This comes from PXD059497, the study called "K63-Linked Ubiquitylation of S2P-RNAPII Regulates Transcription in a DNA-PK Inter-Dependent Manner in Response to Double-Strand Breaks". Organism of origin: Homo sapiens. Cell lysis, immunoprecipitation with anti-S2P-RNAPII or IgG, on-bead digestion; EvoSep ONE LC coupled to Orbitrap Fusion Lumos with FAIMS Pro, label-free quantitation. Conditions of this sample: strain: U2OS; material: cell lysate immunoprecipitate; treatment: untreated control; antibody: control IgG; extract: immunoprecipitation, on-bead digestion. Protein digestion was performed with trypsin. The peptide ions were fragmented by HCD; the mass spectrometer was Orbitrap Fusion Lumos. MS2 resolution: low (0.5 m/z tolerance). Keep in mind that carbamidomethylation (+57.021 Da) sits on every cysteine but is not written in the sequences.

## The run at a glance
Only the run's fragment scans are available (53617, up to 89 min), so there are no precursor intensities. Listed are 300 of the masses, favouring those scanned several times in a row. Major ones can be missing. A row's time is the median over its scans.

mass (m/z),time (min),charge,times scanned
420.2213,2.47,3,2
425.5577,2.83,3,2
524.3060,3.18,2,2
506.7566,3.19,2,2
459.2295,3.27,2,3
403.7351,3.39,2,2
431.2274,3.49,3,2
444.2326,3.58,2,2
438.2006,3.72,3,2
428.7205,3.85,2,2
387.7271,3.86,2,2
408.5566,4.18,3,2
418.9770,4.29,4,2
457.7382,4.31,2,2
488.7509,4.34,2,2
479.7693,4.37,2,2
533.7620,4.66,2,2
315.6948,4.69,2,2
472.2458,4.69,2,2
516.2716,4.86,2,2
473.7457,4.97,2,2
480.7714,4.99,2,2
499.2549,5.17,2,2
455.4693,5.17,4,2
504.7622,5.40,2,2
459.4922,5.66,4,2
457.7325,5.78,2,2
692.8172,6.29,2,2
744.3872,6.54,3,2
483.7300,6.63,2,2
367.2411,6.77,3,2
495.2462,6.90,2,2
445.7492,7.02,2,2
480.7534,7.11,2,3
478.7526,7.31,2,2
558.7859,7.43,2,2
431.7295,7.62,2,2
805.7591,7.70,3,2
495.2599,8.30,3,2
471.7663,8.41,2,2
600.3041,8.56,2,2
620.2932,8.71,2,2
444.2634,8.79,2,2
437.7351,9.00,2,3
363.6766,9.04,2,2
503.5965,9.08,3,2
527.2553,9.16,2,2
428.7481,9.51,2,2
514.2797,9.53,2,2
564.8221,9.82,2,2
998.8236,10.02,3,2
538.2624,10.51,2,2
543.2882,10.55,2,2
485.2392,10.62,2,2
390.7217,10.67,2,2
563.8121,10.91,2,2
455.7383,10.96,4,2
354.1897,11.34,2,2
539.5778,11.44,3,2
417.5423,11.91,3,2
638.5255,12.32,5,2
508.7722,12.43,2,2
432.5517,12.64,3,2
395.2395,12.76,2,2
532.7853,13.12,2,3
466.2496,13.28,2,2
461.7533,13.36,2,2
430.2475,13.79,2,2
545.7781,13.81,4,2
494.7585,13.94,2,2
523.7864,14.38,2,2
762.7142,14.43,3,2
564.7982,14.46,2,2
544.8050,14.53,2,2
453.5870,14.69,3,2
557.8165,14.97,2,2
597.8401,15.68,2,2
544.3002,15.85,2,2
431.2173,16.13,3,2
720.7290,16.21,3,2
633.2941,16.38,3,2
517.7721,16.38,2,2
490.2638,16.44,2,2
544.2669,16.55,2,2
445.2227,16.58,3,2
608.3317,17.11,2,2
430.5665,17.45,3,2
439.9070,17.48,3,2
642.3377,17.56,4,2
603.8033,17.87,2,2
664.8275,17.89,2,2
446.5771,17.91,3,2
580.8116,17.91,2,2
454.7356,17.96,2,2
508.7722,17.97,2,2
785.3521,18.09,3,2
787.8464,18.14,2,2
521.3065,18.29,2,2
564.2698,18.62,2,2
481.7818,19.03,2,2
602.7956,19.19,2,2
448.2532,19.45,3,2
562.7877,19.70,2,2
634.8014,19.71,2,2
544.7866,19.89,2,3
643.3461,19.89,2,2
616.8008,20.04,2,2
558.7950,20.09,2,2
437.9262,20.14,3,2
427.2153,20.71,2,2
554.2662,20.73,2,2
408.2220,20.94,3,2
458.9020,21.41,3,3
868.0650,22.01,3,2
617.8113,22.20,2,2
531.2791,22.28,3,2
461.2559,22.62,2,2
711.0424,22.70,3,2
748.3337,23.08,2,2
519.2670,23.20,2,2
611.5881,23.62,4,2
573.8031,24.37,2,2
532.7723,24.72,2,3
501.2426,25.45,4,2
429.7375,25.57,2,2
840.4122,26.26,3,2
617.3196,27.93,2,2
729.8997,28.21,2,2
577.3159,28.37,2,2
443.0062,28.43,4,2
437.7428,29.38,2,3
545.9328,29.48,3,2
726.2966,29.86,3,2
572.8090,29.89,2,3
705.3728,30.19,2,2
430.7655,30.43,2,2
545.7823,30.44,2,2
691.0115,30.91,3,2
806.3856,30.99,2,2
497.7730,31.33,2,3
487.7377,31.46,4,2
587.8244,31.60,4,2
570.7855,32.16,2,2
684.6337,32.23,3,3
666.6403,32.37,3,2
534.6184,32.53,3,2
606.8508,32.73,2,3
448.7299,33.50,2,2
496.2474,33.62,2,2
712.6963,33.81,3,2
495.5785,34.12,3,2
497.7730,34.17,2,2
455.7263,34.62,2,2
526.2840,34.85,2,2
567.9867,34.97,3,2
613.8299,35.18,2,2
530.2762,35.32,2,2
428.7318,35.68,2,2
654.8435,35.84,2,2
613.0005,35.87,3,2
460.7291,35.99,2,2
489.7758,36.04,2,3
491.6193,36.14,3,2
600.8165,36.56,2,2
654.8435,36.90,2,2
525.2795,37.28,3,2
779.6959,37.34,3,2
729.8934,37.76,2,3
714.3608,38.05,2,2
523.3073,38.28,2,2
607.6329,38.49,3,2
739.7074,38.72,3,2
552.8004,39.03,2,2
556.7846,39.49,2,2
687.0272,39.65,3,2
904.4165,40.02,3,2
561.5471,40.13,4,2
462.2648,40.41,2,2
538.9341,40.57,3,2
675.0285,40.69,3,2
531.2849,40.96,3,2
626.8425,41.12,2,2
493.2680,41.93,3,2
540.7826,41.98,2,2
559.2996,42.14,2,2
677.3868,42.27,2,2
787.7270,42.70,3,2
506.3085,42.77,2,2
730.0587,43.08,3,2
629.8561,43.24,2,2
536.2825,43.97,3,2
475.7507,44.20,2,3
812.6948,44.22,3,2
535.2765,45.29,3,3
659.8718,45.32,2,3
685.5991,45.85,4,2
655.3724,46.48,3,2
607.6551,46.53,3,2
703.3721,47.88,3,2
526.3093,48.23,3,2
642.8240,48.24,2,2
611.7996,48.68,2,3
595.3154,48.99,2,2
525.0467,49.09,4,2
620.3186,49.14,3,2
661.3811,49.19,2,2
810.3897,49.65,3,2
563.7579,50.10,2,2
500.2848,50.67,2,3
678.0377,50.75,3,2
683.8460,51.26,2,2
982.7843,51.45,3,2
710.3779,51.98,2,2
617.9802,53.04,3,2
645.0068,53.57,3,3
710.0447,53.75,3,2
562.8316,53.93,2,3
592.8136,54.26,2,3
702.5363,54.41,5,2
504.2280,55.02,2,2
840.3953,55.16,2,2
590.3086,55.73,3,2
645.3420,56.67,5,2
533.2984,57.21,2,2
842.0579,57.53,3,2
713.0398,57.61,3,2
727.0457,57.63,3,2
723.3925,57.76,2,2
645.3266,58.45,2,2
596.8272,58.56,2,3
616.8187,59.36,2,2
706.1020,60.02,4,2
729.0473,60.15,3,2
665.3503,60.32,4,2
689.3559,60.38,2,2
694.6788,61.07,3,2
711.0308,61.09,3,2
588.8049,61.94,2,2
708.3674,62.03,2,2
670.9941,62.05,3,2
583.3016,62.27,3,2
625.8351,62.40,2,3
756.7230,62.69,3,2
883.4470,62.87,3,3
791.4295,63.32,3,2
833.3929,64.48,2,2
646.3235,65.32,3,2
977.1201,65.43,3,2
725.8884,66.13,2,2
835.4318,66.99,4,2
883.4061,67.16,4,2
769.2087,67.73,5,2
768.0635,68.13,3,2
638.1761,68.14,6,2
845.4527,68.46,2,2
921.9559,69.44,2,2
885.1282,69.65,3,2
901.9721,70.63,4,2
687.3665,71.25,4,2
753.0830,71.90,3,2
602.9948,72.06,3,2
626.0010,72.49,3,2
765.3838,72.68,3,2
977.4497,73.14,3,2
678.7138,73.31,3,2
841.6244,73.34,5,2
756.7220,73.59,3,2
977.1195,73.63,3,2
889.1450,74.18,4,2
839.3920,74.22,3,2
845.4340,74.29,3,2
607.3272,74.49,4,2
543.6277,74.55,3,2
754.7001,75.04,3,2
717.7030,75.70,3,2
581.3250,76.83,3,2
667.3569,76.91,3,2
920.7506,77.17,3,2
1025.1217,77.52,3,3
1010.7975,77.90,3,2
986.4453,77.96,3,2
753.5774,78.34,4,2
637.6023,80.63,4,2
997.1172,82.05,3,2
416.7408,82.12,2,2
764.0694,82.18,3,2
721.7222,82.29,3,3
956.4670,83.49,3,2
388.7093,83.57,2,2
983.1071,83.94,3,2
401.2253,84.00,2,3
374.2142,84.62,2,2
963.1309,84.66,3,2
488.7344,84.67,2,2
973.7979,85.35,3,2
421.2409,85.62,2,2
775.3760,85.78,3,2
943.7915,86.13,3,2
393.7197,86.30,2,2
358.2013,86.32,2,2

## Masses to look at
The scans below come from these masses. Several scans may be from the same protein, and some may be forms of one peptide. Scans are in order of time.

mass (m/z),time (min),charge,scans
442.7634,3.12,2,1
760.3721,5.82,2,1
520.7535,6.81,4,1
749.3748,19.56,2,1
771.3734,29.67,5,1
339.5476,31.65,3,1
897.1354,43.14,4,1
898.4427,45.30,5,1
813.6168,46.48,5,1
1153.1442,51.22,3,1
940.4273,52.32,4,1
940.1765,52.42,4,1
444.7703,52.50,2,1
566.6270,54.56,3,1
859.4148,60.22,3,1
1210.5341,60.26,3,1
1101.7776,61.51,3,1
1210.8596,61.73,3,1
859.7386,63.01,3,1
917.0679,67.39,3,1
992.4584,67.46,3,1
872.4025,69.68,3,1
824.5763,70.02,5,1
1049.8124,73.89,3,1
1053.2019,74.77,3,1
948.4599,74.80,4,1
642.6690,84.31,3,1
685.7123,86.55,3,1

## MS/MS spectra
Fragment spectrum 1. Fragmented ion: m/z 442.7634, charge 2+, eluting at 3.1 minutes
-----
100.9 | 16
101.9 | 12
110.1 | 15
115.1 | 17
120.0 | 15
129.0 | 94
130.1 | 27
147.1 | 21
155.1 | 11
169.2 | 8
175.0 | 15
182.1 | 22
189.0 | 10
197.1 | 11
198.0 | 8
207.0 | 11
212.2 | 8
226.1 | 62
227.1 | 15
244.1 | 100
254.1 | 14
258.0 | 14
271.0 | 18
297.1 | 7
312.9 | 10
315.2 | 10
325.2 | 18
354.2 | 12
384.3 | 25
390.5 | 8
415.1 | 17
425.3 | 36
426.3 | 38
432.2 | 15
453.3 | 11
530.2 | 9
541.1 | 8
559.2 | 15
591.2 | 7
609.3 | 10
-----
Peak identities: 120.0 is y1 +T | 207.0 is y2 +S | 432.2 is y4 +PQ | 226.1 is b2 +KP | 354.2 is b3 +K | 453.3 is b4 +V | 189.0 is y2-18 | 415.1 is y4-17 | 100.9 is a1
Best match: KPKVPQST (98%)

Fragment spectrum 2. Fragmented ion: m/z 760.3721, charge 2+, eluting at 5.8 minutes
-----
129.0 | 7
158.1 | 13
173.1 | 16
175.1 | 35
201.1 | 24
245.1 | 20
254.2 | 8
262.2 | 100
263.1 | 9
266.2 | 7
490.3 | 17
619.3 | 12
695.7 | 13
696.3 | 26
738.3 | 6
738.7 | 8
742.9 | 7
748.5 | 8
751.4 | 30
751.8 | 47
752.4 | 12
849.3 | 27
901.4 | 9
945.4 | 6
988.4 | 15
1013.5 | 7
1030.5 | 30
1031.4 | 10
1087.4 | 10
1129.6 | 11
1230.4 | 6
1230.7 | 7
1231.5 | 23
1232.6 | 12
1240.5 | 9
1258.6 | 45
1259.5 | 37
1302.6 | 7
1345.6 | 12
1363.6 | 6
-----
Peak identities: 175.1 is y1 +R | 262.2 is y2 +S | 490.3 is y4 +VE | 619.3 is y5 +E | 748.5 is y6 +E | 849.3 is y7 +T | 696.3 is y13^2 | 201.1 is b2 +EA | 901.4 is b9 | 1030.5 is b10 +E | 1129.6 is b11 +V | 1258.6 is b12 +E | 1345.6 is b13 +S | 158.1 is y1-17 | 245.1 is y2-17 | 988.4 is y8-17 | 1302.6 is y12-17 | 254.2 is b3-18 | 1013.5 is b10-17 | 1240.5 is b12-18 | 173.1 is a2 | 751.8 is p-18^2 | 1031.4 is b10 M+1 | 1259.5 is b12 M+1
Best match: EAAGSVRTEEVESR (99%)

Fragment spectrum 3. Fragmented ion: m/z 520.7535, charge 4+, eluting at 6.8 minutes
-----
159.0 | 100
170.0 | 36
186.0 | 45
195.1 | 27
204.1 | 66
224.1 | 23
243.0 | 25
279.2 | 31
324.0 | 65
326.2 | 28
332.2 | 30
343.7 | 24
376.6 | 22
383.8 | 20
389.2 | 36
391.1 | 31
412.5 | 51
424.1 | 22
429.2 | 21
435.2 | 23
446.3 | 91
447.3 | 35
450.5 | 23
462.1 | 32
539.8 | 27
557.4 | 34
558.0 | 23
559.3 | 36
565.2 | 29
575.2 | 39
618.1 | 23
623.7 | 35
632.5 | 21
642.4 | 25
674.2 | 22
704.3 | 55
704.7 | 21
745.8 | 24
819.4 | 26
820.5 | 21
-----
Peak identities: 204.1 is y2 +GK | 332.2 is y3 +K | 389.2 is y4 +G | 195.1 is y4^2 | 446.3 is y5 +G | 575.2 is y6 +E | 704.3 is y7 +E | 745.8 is y14^2 | 324.0 is b2 +WH | 632.5 is b10^2 | 186.0 is y2-18 | 429.2 is y5-17 | 159.0 is imm W | 447.3 is y5 M+1
Best match: WHHEEEKMGVLEEGGKGK (99%)

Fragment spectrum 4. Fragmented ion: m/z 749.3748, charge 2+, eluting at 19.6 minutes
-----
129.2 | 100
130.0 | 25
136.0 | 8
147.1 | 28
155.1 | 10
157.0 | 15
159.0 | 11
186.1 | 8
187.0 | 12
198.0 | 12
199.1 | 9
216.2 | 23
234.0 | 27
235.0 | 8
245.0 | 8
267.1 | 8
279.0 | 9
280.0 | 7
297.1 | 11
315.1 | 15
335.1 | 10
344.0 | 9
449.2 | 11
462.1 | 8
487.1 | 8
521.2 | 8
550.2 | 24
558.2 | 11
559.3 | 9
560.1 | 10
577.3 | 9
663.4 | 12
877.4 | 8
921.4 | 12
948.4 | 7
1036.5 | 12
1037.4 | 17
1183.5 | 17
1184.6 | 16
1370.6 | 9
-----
Peak identities: 147.1 is y1 +K | 234.0 is y2 +S | 335.1 is y3 +T | 449.2 is y4 +N | 550.2 is y5 +T | 663.4 is y6 +L | 921.4 is y8 +EE | 1036.5 is y9 +D | 1183.5 is y10 +F | 216.2 is b2 +KS | 315.1 is b3 +V | 462.1 is b4 +F | 577.3 is b5 +D | 948.4 is b8 +EEL | 129.2 is y1-18 | 198.0 is b2-18 | 297.1 is b3-18 | 560.1 is b5-17 | 1184.6 is y10 M+1
Best match: KSVFDEELTNTSK (99%)

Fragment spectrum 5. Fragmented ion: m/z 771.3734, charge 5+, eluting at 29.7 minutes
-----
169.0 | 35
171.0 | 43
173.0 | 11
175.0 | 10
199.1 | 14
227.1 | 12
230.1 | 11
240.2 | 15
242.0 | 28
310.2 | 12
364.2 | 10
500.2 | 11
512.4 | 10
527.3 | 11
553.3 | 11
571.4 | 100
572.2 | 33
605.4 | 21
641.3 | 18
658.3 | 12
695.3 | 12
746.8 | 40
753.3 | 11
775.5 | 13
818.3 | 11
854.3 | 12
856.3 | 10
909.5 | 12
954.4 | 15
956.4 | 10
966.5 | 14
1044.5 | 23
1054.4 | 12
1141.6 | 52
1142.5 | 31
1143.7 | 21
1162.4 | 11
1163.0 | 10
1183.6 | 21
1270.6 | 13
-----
Peak identities: 818.3 is y7 | 1044.5 is y9 +PE | 1141.6 is y10 +P | 571.4 is y10^2 | 1270.6 is y11 +E | 1162.4 is y21^2 | 658.3 is b7 | 171.0 is b2-18 | 242.0 is b3-18 | 753.3 is b8-18 | 1183.6 is b23-18^2 | 1142.5 is y10 M+1
Best match: STAPETAIECTQAPAPASEDEKVVVEPPEGEEKVEK at M+1 (60%)

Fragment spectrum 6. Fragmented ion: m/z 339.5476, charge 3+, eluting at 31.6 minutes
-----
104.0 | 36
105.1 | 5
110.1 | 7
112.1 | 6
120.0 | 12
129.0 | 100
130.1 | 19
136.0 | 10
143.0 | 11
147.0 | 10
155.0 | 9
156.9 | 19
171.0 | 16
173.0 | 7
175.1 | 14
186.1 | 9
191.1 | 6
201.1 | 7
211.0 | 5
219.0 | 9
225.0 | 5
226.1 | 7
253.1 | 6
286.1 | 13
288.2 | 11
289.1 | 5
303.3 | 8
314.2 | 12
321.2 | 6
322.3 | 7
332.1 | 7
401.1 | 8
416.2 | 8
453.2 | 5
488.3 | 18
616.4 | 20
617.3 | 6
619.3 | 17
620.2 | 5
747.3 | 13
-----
Peak identities: 147.0 is y1 +K | 303.3 is y2 +R | 416.2 is y3 +I | 616.4 is y5 +SL | 747.3 is y6 +M | 171.0 is b2 +IG | 401.1 is b4 +VM | 201.1 is b4^2 | 488.3 is b5 +S | 129.0 is y1-18 | 286.1 is y2-17 | 143.0 is a2 | 104.0 is imm M | 617.3 is y5 M+1
Best match: IGVMSLIRK (99%)

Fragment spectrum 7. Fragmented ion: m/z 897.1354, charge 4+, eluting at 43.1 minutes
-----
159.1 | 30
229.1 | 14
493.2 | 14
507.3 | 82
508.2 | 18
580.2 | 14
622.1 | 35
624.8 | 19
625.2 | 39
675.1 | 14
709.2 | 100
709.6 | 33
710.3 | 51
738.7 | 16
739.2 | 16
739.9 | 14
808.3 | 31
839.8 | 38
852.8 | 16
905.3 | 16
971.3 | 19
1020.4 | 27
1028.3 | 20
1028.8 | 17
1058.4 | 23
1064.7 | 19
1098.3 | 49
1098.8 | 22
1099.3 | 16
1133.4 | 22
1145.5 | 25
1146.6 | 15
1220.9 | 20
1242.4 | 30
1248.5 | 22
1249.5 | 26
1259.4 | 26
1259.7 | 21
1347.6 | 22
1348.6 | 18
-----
Peak identities: 507.3 is y5 | 622.1 is y6 +D | 709.2 is y7 +S | 808.3 is y8 +V | 1058.4 is y10 +YS | 1145.5 is y11 +S | 1259.4 is y12 +N | 675.1 is b6 | 905.3 is b8 +DD | 1020.4 is b9 +D | 1133.4 is b10 +L | 1248.5 is b11 +D | 625.2 is b11^2 | 1347.6 is b12 +V | 839.8 is b15^2 +ESD | 971.3 is b17^2 +FD | 1028.3 is b18^2 +D | 709.6 is b19^3 +A | 1220.9 is b22^2 +SIN | 1242.4 is y12-17 | 1098.3 is b20-18^2 | 738.7 is b13^2 or b20^3 | 508.2 is y5 M+1 | 1146.6 is y11 M+1 | 1348.6 is b12 M+1
Best match: KRSSSEDDDLDVESDFDDASINSYSVSDGSTSR (99%)

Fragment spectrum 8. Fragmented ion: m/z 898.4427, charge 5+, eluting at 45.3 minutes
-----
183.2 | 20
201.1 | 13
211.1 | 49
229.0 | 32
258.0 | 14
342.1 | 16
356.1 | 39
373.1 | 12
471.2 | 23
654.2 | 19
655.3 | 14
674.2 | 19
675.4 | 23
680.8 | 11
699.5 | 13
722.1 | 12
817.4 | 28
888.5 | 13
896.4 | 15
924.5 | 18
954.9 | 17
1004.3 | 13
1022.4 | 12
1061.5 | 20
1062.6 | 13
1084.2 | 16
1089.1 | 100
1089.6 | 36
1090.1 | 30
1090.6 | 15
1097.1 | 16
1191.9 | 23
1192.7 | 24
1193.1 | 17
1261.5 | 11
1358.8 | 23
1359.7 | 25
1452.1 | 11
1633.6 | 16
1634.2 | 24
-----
Peak identities: 674.2 is y6 | 924.5 is y8 +HL | 1061.5 is y9 +H | 1358.8 is y12 +PTV | 1089.1 is y29^3 | 1191.9 is y32^3 +PLV | 258.0 is b2 +QE | 373.1 is b3 +D | 356.1 is b3-17 | 654.2 is b6-18 | 896.4 is b8-18 | 1261.5 is y11 or y23^2 | 1062.6 is y9 M+1
Best match: QEDAPMIEPLVPEEKMETKTESSGIETEPTVHHLPLSTEK at M+1 (60%)

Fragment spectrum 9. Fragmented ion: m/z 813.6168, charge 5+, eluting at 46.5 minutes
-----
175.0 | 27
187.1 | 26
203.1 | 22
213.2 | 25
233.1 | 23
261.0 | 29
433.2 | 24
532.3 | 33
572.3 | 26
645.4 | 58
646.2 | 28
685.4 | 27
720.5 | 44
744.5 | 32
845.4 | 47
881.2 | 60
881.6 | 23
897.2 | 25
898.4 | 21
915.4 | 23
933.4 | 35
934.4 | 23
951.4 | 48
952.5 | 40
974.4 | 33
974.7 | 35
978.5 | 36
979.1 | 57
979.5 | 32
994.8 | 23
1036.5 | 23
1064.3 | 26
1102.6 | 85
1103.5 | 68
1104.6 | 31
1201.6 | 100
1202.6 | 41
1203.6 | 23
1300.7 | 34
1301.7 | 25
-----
Peak identities: 175.0 is y1 +R | 433.2 is y3 +EE | 532.3 is y4 +V | 645.4 is y5 +L | 744.5 is y6 +V | 845.4 is y7 +T | 974.4 is y8 +E | 1102.6 is y9 +Q | 1201.6 is y10 +V | 1300.7 is y11 +V | 978.5 is y17^2 | 881.2 is y23^3 | 261.0 is b2 +ME | 951.4 is b9 | 1064.3 is b10 +I | 933.4 is b9-18 | 233.1 is a2 | 1036.5 is a10 | 646.2 is y5 M+1 | 1103.5 is y9 M+1 | 1202.6 is y10 M+1 | 1301.7 is y11 M+1
Best match: METKTESSGIETEPTVHHLPLSTEKVVQETVLVEER at M+1 (99%)

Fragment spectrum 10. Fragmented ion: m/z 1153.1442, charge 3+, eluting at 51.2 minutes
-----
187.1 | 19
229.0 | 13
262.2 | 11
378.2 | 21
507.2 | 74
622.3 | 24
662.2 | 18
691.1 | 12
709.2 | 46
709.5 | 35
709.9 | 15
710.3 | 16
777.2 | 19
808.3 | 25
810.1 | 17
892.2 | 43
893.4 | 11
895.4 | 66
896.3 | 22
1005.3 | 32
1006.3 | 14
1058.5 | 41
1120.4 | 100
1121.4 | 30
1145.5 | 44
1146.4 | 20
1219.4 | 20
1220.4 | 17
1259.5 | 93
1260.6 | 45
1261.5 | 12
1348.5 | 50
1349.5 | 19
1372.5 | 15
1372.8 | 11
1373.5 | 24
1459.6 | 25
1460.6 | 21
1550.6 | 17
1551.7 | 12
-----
Compared with scan 7, this peptide measures about 128.10 Da lighter. The peaks in common include scan 7's y5, y6, y7, y8, y10, y11 and y12. Moved by the same mass: scan 7's b8 to 777.2 (b7 here), b9 to 892.2 (b8 here), b10 to 1005.3 (b9 here), b11 to 1120.4 (b10 here), b12 to 1219.4 (b11 here).
Peak identities: 262.2 is y2 +SR | 507.2 is y5 +GST | 622.3 is y6 +D | 709.2 is y7 +S | 808.3 is y8 +V | 895.4 is y9 +S | 1058.5 is y10 +Y | 1145.5 is y11 +S | 1259.5 is y12 +N | 1372.5 is y13 +I | 1459.6 is y14 +S | 662.2 is b6 | 777.2 is b7 +D | 892.2 is b8 +D | 1005.3 is b9 +L | 1120.4 is b10 +D | 1219.4 is b11 +V | 1348.5 is b12 +E | 1550.6 is b14 +SD | 893.4 is b8 M+1 | 896.3 is y9 M+1 | 1006.3 is b9 M+1 | 1121.4 is b10 M+1 | 1146.4 is y11 M+1 | 1220.4 is b11 M+1 | 1260.6 is y12 M+1 | 1349.5 is b12 M+1 | 1460.6 is y14 M+1 | 1551.7 is b14 M+1
Best match: RSSSEDDDLDVESDFDDASINSYSVSDGSTSR (99%)

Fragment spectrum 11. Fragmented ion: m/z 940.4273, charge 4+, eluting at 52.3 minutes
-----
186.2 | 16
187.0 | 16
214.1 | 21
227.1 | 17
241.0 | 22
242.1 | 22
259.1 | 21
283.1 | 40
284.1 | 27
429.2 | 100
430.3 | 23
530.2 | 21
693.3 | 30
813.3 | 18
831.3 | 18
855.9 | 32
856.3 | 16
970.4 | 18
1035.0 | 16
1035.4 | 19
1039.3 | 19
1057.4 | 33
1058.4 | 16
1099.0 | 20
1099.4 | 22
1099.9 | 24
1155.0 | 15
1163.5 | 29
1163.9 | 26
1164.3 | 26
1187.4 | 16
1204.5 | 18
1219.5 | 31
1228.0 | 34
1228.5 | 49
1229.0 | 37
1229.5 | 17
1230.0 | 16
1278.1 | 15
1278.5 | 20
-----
Peak identities: 429.2 is y4 | 530.2 is y5 +T | 693.3 is y6 +Y | 855.9 is y16^2 | 1035.0 is y19^2 +EEV | 1099.4 is y20^2 +E | 1163.5 is y21^2 +E | 1228.5 is y22^2 +E | 242.1 is b2 +QL | 831.3 is b9 | 1057.4 is b11 +PE | 813.3 is b9-18 | 1039.3 is b11-18 | 1187.4 is b12-17 | 1229.0 is b23-18^2 | 214.1 is a2 | 970.4 is y18^2 or y26-18^3 | 1155.0 is y21-17^2 or y21-18^2 | 430.3 is y4 M+1 | 1058.4 is b11 M+1
Best match: QLGDSSGEGPEFVEEEEEVALRSDSEGSDYTPGKK at M+1 (90%)

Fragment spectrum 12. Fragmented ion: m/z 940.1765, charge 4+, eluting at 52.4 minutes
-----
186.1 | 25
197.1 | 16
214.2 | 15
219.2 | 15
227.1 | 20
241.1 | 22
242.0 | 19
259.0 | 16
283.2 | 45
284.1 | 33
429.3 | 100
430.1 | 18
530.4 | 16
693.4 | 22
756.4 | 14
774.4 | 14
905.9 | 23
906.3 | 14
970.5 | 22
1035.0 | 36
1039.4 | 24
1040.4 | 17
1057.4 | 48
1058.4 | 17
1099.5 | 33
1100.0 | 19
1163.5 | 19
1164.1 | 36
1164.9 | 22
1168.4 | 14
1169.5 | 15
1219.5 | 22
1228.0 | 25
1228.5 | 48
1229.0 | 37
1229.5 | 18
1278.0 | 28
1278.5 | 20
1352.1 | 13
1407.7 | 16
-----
Peak identities: 429.3 is y4 | 530.4 is y5 +T | 693.4 is y6 +Y | 1168.4 is y11 | 905.9 is y17^2 | 1099.5 is y20^2 +EEE | 1163.5 is y21^2 +E | 1228.5 is y22^2 +E | 1278.0 is y23^2 +V | 774.4 is b8 | 1057.4 is b11 +GPE | 756.4 is b8-18 | 1039.4 is b11-18 | 1229.0 is b23-18^2 | 214.2 is a2 | 1219.5 is y22-17^2 or y22-18^2 | 430.1 is y4 M+1 | 1058.4 is b11 M+1
Best match: QLGDSSGEGPEFVEEEEEVALRSDSEGSDYTPGKK (90%)

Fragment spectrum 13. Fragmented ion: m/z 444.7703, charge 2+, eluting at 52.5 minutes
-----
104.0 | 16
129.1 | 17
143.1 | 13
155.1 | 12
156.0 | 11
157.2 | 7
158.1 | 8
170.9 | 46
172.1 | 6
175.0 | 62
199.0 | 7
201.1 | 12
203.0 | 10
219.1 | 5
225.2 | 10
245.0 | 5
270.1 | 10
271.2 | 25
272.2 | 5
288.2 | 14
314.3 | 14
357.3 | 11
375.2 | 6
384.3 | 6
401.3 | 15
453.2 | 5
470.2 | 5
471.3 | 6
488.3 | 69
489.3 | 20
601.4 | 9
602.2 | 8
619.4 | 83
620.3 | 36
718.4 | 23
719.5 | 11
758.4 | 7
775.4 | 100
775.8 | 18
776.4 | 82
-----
Compared with scan 6, this peptide measures about 128.09 Da lighter. The peaks in common include that scan's b2. Shifted by that mass: that scan's y2 to 175.0 (y1 here), y3 to 288.2 (y2 here), y5 to 488.3 (y4 here), y6 to 619.4 (y5 here).
Peak identities: 175.0 is y1 +R | 288.2 is y2 +I | 401.3 is y3 +L | 488.3 is y4 +S | 619.4 is y5 +M | 718.4 is y6 +V | 775.4 is y7 +G | 170.9 is b2 +IG | 270.1 is b3 +V | 601.4 is b6 +MSL | 158.1 is y1-17 | 271.2 is y2-17 | 384.3 is y3-17 | 471.3 is y4-17 | 758.4 is y7-17 | 143.1 is a2 | 104.0 is imm M | 489.3 is y4 M+1 | 620.3 is y5 M+1 | 719.5 is y6 M+1
Best match: IGVMSLIR (99%)

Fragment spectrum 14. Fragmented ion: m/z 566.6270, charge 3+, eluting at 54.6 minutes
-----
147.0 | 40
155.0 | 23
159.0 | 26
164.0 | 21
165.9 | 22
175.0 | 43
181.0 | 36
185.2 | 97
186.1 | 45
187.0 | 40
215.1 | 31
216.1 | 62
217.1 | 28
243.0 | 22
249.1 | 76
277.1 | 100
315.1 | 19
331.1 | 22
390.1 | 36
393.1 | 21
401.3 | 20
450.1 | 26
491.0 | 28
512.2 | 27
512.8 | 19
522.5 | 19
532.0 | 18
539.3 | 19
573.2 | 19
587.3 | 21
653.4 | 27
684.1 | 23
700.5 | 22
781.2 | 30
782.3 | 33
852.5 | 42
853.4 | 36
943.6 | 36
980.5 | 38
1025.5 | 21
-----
Peak identities: 175.0 is y1 +R | 522.5 is y4 +FAE | 781.2 is y6 +QM | 852.5 is y7 +A | 980.5 is y8 +K | 491.0 is y8^2 | 216.1 is b2 +SQ | 587.3 is b5-18 | 653.4 is y5 or b11-18^2
Best match: SQFEILKAQMFAER (99%)

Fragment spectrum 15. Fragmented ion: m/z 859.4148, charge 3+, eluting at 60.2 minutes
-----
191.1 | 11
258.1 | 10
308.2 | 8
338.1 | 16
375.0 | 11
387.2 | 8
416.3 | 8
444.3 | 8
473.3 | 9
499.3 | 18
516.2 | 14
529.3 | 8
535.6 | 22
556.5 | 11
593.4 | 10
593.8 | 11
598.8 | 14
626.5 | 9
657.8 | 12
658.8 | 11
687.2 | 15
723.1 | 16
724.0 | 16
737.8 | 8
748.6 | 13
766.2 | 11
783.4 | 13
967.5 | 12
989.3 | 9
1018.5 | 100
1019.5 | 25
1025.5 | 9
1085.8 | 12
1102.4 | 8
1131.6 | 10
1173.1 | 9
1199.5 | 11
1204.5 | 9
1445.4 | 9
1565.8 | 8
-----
Peak identities: 516.2 is y4 | 1018.5 is y8 | 1131.6 is y9 +I | 529.3 is b5 | 687.2 is b7 +TG | 535.6 is b11^2 | 593.4 is b12^2 +D | 1445.4 is b14 +ME | 723.1 is b14^2 | 499.3 is y4-17 | 766.2 is b8-18 | 258.1 is a2 | 444.3 is a4 | 1019.5 is y8 M+1
Best match: ERADGTGPTKGDMEIPFEEVLER (90%)

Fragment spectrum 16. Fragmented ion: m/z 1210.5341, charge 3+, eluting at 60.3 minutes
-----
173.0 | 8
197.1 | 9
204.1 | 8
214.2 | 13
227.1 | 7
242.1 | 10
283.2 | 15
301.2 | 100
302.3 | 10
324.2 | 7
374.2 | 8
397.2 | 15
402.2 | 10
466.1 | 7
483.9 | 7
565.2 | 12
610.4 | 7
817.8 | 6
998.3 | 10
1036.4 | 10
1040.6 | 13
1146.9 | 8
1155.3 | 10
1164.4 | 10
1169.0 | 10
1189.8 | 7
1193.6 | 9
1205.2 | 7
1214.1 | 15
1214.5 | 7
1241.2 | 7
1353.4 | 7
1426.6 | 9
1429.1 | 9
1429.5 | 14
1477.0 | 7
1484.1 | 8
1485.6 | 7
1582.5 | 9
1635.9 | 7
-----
Compared with scan 12, this peptide measures about 128.10 Da lighter. Moved by the same mass, divided by the ion's charge: scan 12's y4 to 301.2 (y3 here), y5 to 402.2 (y4 here), y6 to 565.2 (y5 here), y11 to 1040.6 (y10 here), y22^2 to 1164.4 (y21^2 here).
Peak identities: 204.1 is y2 +GK | 301.2 is y3 +P | 402.2 is y4 +T | 565.2 is y5 +Y | 1040.6 is y10 | 1155.3 is y11 +D | 1582.5 is y15 | 1164.4 is y21^2 | 1429.1 is y26^2 | 242.1 is b2 +QL | 1484.1 is y27-18^2 | 397.2 is b4-17 | 214.2 is a2 | 283.2 is y3-18 or y5^2
Best match: QLGDSSGEGPEFVEEEEEVALRSDSEGSDYTPGK (90%)

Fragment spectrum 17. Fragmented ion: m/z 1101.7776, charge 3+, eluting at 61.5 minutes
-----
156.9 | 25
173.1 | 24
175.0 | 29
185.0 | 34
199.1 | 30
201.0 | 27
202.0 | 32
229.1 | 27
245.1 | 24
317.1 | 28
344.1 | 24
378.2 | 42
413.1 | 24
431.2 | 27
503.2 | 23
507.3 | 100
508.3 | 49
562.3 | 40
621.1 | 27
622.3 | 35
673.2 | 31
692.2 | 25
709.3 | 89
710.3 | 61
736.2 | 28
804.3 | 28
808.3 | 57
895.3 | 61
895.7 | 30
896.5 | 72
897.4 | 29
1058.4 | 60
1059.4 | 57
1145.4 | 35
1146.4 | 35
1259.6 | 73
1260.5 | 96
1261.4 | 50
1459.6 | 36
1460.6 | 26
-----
Peak identities: 507.3 is y5 | 622.3 is y6 +D | 709.3 is y7 +S | 808.3 is y8 +V | 895.3 is y9 +S | 1058.4 is y10 +Y | 1145.4 is y11 +S | 1260.5 is y12 +N[Deamidated] | 1460.6 is y14 +SI | 621.1 is b6 | 736.2 is b7 +D | 692.2 is y7-17 | 175.0 is b2 or y1 | 245.1 is y2-17 or b3-17 | 1261.4 is y12 M+1
Best match: SSSEDDDLDVESDFDDASIN[Deamidated]SYSVSDGSTSR at M+1 (65%); alternatively SSSEDDDLDVESDFDDASINSYSVSDGSTSR at M+2 (25%)
Deamidation and a 13C precursor both add about 1 Da.

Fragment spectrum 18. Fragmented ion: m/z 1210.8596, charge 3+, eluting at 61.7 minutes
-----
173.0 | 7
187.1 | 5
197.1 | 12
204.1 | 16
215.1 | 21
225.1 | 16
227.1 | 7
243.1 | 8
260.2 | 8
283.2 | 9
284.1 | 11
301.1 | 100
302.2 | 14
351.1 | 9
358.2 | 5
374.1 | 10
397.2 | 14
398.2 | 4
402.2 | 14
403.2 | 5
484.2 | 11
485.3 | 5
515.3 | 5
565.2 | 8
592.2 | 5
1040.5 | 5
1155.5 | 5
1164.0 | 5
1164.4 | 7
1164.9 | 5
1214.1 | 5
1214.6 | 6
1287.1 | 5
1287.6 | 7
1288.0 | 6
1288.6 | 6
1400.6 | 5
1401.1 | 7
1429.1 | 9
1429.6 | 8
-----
Peak identities: no assignments
Best match: unknown

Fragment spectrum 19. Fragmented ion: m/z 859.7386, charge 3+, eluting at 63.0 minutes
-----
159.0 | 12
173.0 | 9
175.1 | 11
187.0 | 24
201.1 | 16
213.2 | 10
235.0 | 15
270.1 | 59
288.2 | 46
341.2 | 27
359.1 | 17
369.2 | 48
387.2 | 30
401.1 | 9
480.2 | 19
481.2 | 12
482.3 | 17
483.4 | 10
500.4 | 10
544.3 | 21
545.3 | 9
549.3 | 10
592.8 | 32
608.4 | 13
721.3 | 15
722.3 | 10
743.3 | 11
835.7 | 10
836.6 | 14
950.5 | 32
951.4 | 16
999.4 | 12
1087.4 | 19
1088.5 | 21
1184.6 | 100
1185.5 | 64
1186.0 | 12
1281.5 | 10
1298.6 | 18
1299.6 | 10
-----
Peak identities: 175.1 is y1 +R | 480.2 is y4 +AFS | 608.4 is y5 +Q | 721.3 is y6 +I | 950.5 is y8 +ND | 1087.4 is y9 +H | 544.3 is y9^2 | 1184.6 is y10 +P | 592.8 is y10^2 | 1298.6 is y11 +N | 743.3 is y12^2 +W | 187.0 is b2 +AD | 288.2 is b3 +T | 387.2 is b4 +V | 500.4 is b5 +I | 270.1 is b3-18 | 369.2 is b4-18 | 482.3 is b5-18 | 951.4 is y8 M+1 | 1185.5 is y10 M+1 | 1299.6 is y11 M+1
Best match: ADTVIIYDSDWNPHNDIQAFSR (99%)

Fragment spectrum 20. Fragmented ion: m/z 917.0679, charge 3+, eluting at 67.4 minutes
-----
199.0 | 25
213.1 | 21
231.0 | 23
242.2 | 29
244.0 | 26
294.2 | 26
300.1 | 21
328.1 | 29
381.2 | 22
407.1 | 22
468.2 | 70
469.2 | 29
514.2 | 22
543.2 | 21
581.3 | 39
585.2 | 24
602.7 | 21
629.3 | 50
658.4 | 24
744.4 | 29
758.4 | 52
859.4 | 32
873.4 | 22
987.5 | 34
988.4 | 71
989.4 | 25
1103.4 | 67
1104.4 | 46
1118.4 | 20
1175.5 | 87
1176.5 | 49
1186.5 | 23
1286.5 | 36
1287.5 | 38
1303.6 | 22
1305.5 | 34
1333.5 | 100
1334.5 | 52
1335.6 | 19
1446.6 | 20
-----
Peak identities: 294.2 is y2 +FK | 381.2 is y3 +S | 468.2 is y4 +S | 581.3 is y5 +L | 744.4 is y6 +Y | 987.5 is y8 +NE | 1175.5 is y10 +GM | 1303.6 is y11 +Q | 514.2 is b4 | 629.3 is b5 +D | 758.4 is b6 +E | 859.4 is b7 +T | 988.4 is b8 +E | 1103.4 is b9 +D | 602.7 is b10^2 +T | 1333.5 is b11 +E | 1446.6 is b12 +L | 1186.5 is b10-18 | 658.4 is b11-18^2 | 1118.4 is y19^2 or y9 | 469.2 is y4 M+1 | 989.4 is b8 M+1 | 1104.4 is b9 M+1 | 1176.5 is y10 M+1 | 1334.5 is b11 M+1
Best match: DRNQDETEDTELQGMNEYLSSFK (99%)

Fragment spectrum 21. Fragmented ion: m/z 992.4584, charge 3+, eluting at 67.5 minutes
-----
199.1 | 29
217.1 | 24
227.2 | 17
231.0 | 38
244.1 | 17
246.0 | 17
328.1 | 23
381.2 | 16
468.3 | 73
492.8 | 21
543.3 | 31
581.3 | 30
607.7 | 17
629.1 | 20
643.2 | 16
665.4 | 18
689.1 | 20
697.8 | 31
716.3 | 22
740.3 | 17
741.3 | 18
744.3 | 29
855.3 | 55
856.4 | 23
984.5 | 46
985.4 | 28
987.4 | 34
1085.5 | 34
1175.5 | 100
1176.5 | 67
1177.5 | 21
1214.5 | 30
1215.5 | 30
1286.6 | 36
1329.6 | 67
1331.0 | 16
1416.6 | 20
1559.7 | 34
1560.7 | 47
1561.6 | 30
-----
Relative to scan 20, the neutral mass is about 226.17 Da heavier. Recurring here: that scan's y3, y4, y5, y6, y8 and y10. Shifted by that mass: scan 20's b4 to 740.3 (b6 here), b5 to 855.3 (b7 here), b6 to 984.5 (b8 here), b7 to 1085.5 (b9 here), b8 to 1214.5 (b10 here).
Peak identities: 381.2 is y3 +SFK | 468.3 is y4 +S | 581.3 is y5 +L | 744.3 is y6 +Y | 987.4 is y8 +NE | 1175.5 is y10 +GM | 1416.6 is y12 +LQ | 227.2 is b2 +LL | 740.3 is b6 | 855.3 is b7 +D | 984.5 is b8 +E | 492.8 is b8^2 | 1085.5 is b9 +T | 543.3 is b9^2 | 1214.5 is b10 +E | 607.7 is b10^2 | 1329.6 is b11 +D | 665.4 is b11^2 | 716.3 is b12^2 +T | 1559.7 is b13 +E | 1286.6 is y11-17 | 199.1 is a2 | 856.4 is b7 M+1 | 985.4 is b8 M+1 | 1176.5 is y10 M+1
Best match: LLDRNQDETEDTELQGMNEYLSSFK (99%)

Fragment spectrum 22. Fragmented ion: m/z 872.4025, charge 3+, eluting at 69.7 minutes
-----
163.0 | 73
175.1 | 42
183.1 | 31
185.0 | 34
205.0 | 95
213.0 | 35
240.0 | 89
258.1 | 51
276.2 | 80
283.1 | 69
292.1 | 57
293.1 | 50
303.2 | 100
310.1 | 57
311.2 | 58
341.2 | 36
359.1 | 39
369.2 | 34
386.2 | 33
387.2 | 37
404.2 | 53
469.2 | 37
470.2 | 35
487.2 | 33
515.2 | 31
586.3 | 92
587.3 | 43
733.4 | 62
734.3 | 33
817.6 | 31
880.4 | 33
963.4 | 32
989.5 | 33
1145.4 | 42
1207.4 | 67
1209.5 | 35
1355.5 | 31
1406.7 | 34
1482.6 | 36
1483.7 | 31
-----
Peak identities: 163.0 is y2 +GS | 310.1 is y3 +F | 386.2 is b4 | 487.2 is b5 +T | 586.3 is b6 +V | 733.4 is b7 +F | 963.4 is b9 +TE | 1207.4 is b11 +ED | 1482.6 is b13 +FQ | 369.2 is b4-17 | 469.2 is b5-18 | 587.3 is b6 M+1 | 734.3 is b7 M+1 | 1483.7 is b13 M+1
Best match: KAEGTVFTEEDFQKFQQEYFGS (90%)

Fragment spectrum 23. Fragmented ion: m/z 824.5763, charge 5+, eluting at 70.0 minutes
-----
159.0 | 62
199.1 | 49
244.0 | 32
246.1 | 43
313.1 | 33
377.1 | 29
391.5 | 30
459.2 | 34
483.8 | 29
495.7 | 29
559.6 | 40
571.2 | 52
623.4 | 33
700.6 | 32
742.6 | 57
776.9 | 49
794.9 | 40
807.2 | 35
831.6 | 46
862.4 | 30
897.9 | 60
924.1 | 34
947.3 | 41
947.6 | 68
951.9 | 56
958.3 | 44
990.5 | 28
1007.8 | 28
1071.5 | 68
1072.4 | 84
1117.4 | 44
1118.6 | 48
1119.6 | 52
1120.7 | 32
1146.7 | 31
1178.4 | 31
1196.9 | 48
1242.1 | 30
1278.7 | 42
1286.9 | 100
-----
Peak identities: 862.4 is y6 | 990.5 is y7 +Q | 495.7 is y7^2 | 1118.6 is y8 +K | 1071.5 is y16^2 | 1178.4 is y18^2 +DV | 1286.9 is y20^2 +SE | 571.2 is b4 | 831.6 is b6 +PY | 159.0 is imm W
Best match: WRDLPYDQASWESEDVEIQDYDLFKQSYWNHR (90%)

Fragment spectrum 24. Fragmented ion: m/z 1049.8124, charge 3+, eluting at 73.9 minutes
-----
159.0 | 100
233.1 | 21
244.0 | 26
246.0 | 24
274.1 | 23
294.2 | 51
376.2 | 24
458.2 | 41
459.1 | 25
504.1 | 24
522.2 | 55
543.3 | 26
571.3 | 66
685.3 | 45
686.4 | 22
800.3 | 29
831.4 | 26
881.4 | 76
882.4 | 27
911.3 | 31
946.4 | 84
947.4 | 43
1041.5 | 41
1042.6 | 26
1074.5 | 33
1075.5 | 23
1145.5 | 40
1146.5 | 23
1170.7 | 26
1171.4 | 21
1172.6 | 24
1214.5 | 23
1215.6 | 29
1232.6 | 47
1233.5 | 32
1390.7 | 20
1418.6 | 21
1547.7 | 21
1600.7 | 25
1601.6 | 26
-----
Peak identities: 294.2 is y2 +FK | 522.2 is y4 +DL | 685.3 is y5 +Y | 800.3 is y6 +D | 1041.5 is y8 +IQ | 1170.7 is y9 +E | 1600.7 is y13 | 458.2 is b3 +WRD | 571.3 is b4 +L | 831.4 is b6 +PY | 946.4 is b7 +D | 1074.5 is b8 +Q | 1145.5 is b9 +A | 1232.6 is b10 +S | 1418.6 is b11 +W | 1547.7 is b12 +E | 1214.5 is b10-18 | 1215.6 is b10-17 | 543.3 is a4 | 1390.7 is a11 | 159.0 is imm W | 686.4 is y5 M+1 | 947.4 is b7 M+1 | 1042.6 is y8 M+1 | 1075.5 is b8 M+1 | 1146.5 is b9 M+1 | 1233.5 is b10 M+1 | 1601.6 is y13 M+1
Best match: WRDLPYDQASWESEDVEIQDYDLFK (98%)

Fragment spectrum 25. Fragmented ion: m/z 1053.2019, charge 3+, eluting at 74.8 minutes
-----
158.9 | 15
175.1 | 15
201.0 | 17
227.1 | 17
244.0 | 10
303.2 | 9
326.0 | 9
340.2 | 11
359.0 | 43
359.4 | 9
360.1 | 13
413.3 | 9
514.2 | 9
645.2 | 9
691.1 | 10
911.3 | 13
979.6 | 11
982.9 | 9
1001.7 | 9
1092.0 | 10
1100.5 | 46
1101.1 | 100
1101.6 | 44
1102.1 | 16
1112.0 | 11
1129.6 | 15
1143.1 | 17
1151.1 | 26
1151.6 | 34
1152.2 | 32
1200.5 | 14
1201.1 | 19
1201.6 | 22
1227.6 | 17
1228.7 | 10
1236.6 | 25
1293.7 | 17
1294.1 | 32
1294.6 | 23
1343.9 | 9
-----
Peak identities: 175.1 is y1 +R | 514.2 is y4 +PLE | 691.1 is y12^2 | 911.3 is y16^2 | 1101.1 is y20^2 | 1151.1 is y21^2 +T | 1201.1 is y22^2 +V | 1236.6 is y23^2 +A | 1294.1 is y24^2 +D | 244.0 is b2 +GW | 359.0 is b3 +D | 1129.6 is b21-18^2 | 158.9 is imm W
Best match: GWDLVDAVTPGPQPTLEQLEEGGPRPLER at M+1 (60%); alternatively GWDLVDAVTPGPQPTLEQ[Deamidated]LEEGGPRPLER (10%); alternatively GWDLVDAVTPGPQ[Deamidated]PTLEQLEEGGPRPLER (10%)

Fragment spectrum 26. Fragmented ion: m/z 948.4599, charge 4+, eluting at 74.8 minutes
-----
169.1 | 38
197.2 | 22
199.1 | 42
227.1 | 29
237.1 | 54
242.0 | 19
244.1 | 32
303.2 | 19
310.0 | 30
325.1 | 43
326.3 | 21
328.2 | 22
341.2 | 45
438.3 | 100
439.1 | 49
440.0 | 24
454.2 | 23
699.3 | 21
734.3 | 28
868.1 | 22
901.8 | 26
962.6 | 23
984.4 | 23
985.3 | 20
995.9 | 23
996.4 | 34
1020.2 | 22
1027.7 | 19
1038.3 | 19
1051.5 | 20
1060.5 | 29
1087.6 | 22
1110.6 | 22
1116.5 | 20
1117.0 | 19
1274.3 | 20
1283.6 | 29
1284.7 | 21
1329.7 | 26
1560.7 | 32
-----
Against scan 21, the neutral mass is about 815.46 Da heavier. The peaks in common include that scan's b2, b8 and b11. Moved by the same mass: that scan's y4 to 1283.6 (y11 here).
Peak identities: 962.6 is y8 | 1283.6 is y11 +SSF | 699.3 is y12^2 +L | 901.8 is y15^2 +NEY | 996.4 is y17^2 +GM | 227.1 is b2 +LL | 984.4 is b8 | 1329.7 is b11 +TED | 199.1 is a2 | 1060.5 is y18^2 or y27^3 | 1116.5 is b19^2 or y19^2 | 1284.7 is y11 M+1
Best match: LLDRNQDETEDTELQGMNEYLSSFKVAQYVVR (90%)

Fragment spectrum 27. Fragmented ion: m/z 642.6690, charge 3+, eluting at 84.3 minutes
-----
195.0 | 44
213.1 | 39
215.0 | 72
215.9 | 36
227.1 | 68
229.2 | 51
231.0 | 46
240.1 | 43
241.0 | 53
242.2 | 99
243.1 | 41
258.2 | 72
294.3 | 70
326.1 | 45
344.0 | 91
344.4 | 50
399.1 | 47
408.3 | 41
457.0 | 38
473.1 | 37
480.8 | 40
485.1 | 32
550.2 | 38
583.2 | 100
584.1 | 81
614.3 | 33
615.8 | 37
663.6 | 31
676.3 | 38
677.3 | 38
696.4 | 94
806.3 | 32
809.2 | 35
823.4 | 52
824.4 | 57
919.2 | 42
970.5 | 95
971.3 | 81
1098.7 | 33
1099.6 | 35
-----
Peak identities: 294.3 is y2 +FK | 823.4 is y7 | 970.5 is y8 +F | 1098.7 is y9 +K | 550.2 is y9^2 | 480.8 is y12^3 +DIL | 258.2 is b2 +QE
Best match: QELDDILKFGTEELFK at M+1 (90%)

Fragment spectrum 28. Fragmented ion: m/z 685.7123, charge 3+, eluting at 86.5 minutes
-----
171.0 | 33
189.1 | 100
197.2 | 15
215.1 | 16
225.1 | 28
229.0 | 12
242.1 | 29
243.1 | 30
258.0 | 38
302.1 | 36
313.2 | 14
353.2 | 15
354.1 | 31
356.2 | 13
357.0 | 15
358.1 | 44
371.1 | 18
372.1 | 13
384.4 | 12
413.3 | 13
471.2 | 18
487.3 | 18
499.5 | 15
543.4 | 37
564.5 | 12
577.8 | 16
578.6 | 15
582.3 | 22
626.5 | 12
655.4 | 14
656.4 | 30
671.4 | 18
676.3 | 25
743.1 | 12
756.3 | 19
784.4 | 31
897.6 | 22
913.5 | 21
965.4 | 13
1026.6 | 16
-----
Peak identities: 189.1 is y2 +GI | 302.1 is y3 +L | 242.1 is b2 +IQ | 671.4 is b6 | 784.4 is b7 +L | 897.6 is b8 +L | 577.8 is b10^2 +QE | 756.3 is b13^2 +LED | 413.3 is y4-18 | 225.1 is b2-17 | 353.2 is b3-17 | 582.3 is b5-18 | 471.2 is a4
Best match: IQKETALLQELEDLELGI (99%)

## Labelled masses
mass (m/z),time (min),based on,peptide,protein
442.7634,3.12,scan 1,KPKVPQST,RSL1D1
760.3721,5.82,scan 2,EAAGSVRTEEVESR,GPATCH4
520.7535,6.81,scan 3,WHHEEEKMGVLEEGGKGK,GPATCH4
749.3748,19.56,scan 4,KSVFDEELTNTSK,DDX27
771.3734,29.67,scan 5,STAPETAIECTQAPAPASEDEKVVVEPPEGEEKVEK at M+1 (uncertain),"CHD4, if the peptide is right"
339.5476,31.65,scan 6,IGVMSLIRK,CHD4
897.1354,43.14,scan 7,KRSSSEDDDLDVESDFDDASINSYSVSDGSTSR,CHD4
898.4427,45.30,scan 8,QEDAPMIEPLVPEEKMETKTESSGIETEPTVHHLPLSTEK at M+1 (uncertain),"a variant or close relative of EPB41L3, if the peptide is right"
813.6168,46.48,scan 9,METKTESSGIETEPTVHHLPLSTEKVVQETVLVEER at M+1,EPB41L3
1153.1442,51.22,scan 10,RSSSEDDDLDVESDFDDASINSYSVSDGSTSR,CHD4
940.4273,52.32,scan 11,QLGDSSGEGPEFVEEEEEVALRSDSEGSDYTPGKK at M+1,CHD4
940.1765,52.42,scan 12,QLGDSSGEGPEFVEEEEEVALRSDSEGSDYTPGKK,CHD4
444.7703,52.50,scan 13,IGVMSLIR,CHD4
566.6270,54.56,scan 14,SQFEILKAQMFAER,DDX27
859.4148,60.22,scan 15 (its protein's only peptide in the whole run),ERADGTGPTKGDMEIPFEEVLER,WFS1 (rests on one peptide)
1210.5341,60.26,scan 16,QLGDSSGEGPEFVEEEEEVALRSDSEGSDYTPGK,CHD4
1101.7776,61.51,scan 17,SSSEDDDLDVESDFDDASIN[Deamidated]SYSVSDGSTSR at M+1 (uncertain),CHD4
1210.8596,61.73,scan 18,unknown,-
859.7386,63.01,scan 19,ADTVIIYDSDWNPHNDIQAFSR,CHD4 (or a close relative)
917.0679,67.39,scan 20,DRNQDETEDTELQGMNEYLSSFK,CHD4
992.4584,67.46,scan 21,LLDRNQDETEDTELQGMNEYLSSFK,CHD4
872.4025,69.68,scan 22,KAEGTVFTEEDFQKFQQEYFGS,RPS19BP1
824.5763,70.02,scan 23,WRDLPYDQASWESEDVEIQDYDLFKQSYWNHR,CHD4
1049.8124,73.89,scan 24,WRDLPYDQASWESEDVEIQDYDLFK,CHD4
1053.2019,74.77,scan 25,GWDLVDAVTPGPQPTLEQLEEGGPRPLER at M+1 (modification uncertain),INF2
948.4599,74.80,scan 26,LLDRNQDETEDTELQGMNEYLSSFKVAQYVVR,CHD4
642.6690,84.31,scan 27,QELDDILKFGTEELFK at M+1,CHD4 (or a close relative)
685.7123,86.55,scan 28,IQKETALLQELEDLELGI,EIF2A

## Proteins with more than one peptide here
- Scans 2 and 3: 2 peptides of G patch domain-containing protein 4 (GPATCH4, Q5T3I0). These scans cover residues 296-327 of its 446 residues.
- Scans 4 and 14: 2 peptides of Probable ATP-dependent RNA helicase DDX27 (DDX27, Q96GQ7). These scans cover residues 669-682 and 714-726 of its 765 residues.
- Scans 6, 7, 10, 11, 12, 13, 16, 17, 19, 20, 21, 23, 24, 26 and 27: 14 peptides of Chromodomain-helicase-DNA-binding protein 4 (CHD4, Q14839). These scans cover residues 81-115, 306-338, 644-675, 1138-1159, 1213-1228, 1257-1288 and 1496-1504 of its 1912 residues. 2 of the peptides could also come from a close relative. Scan 5 may belong here too.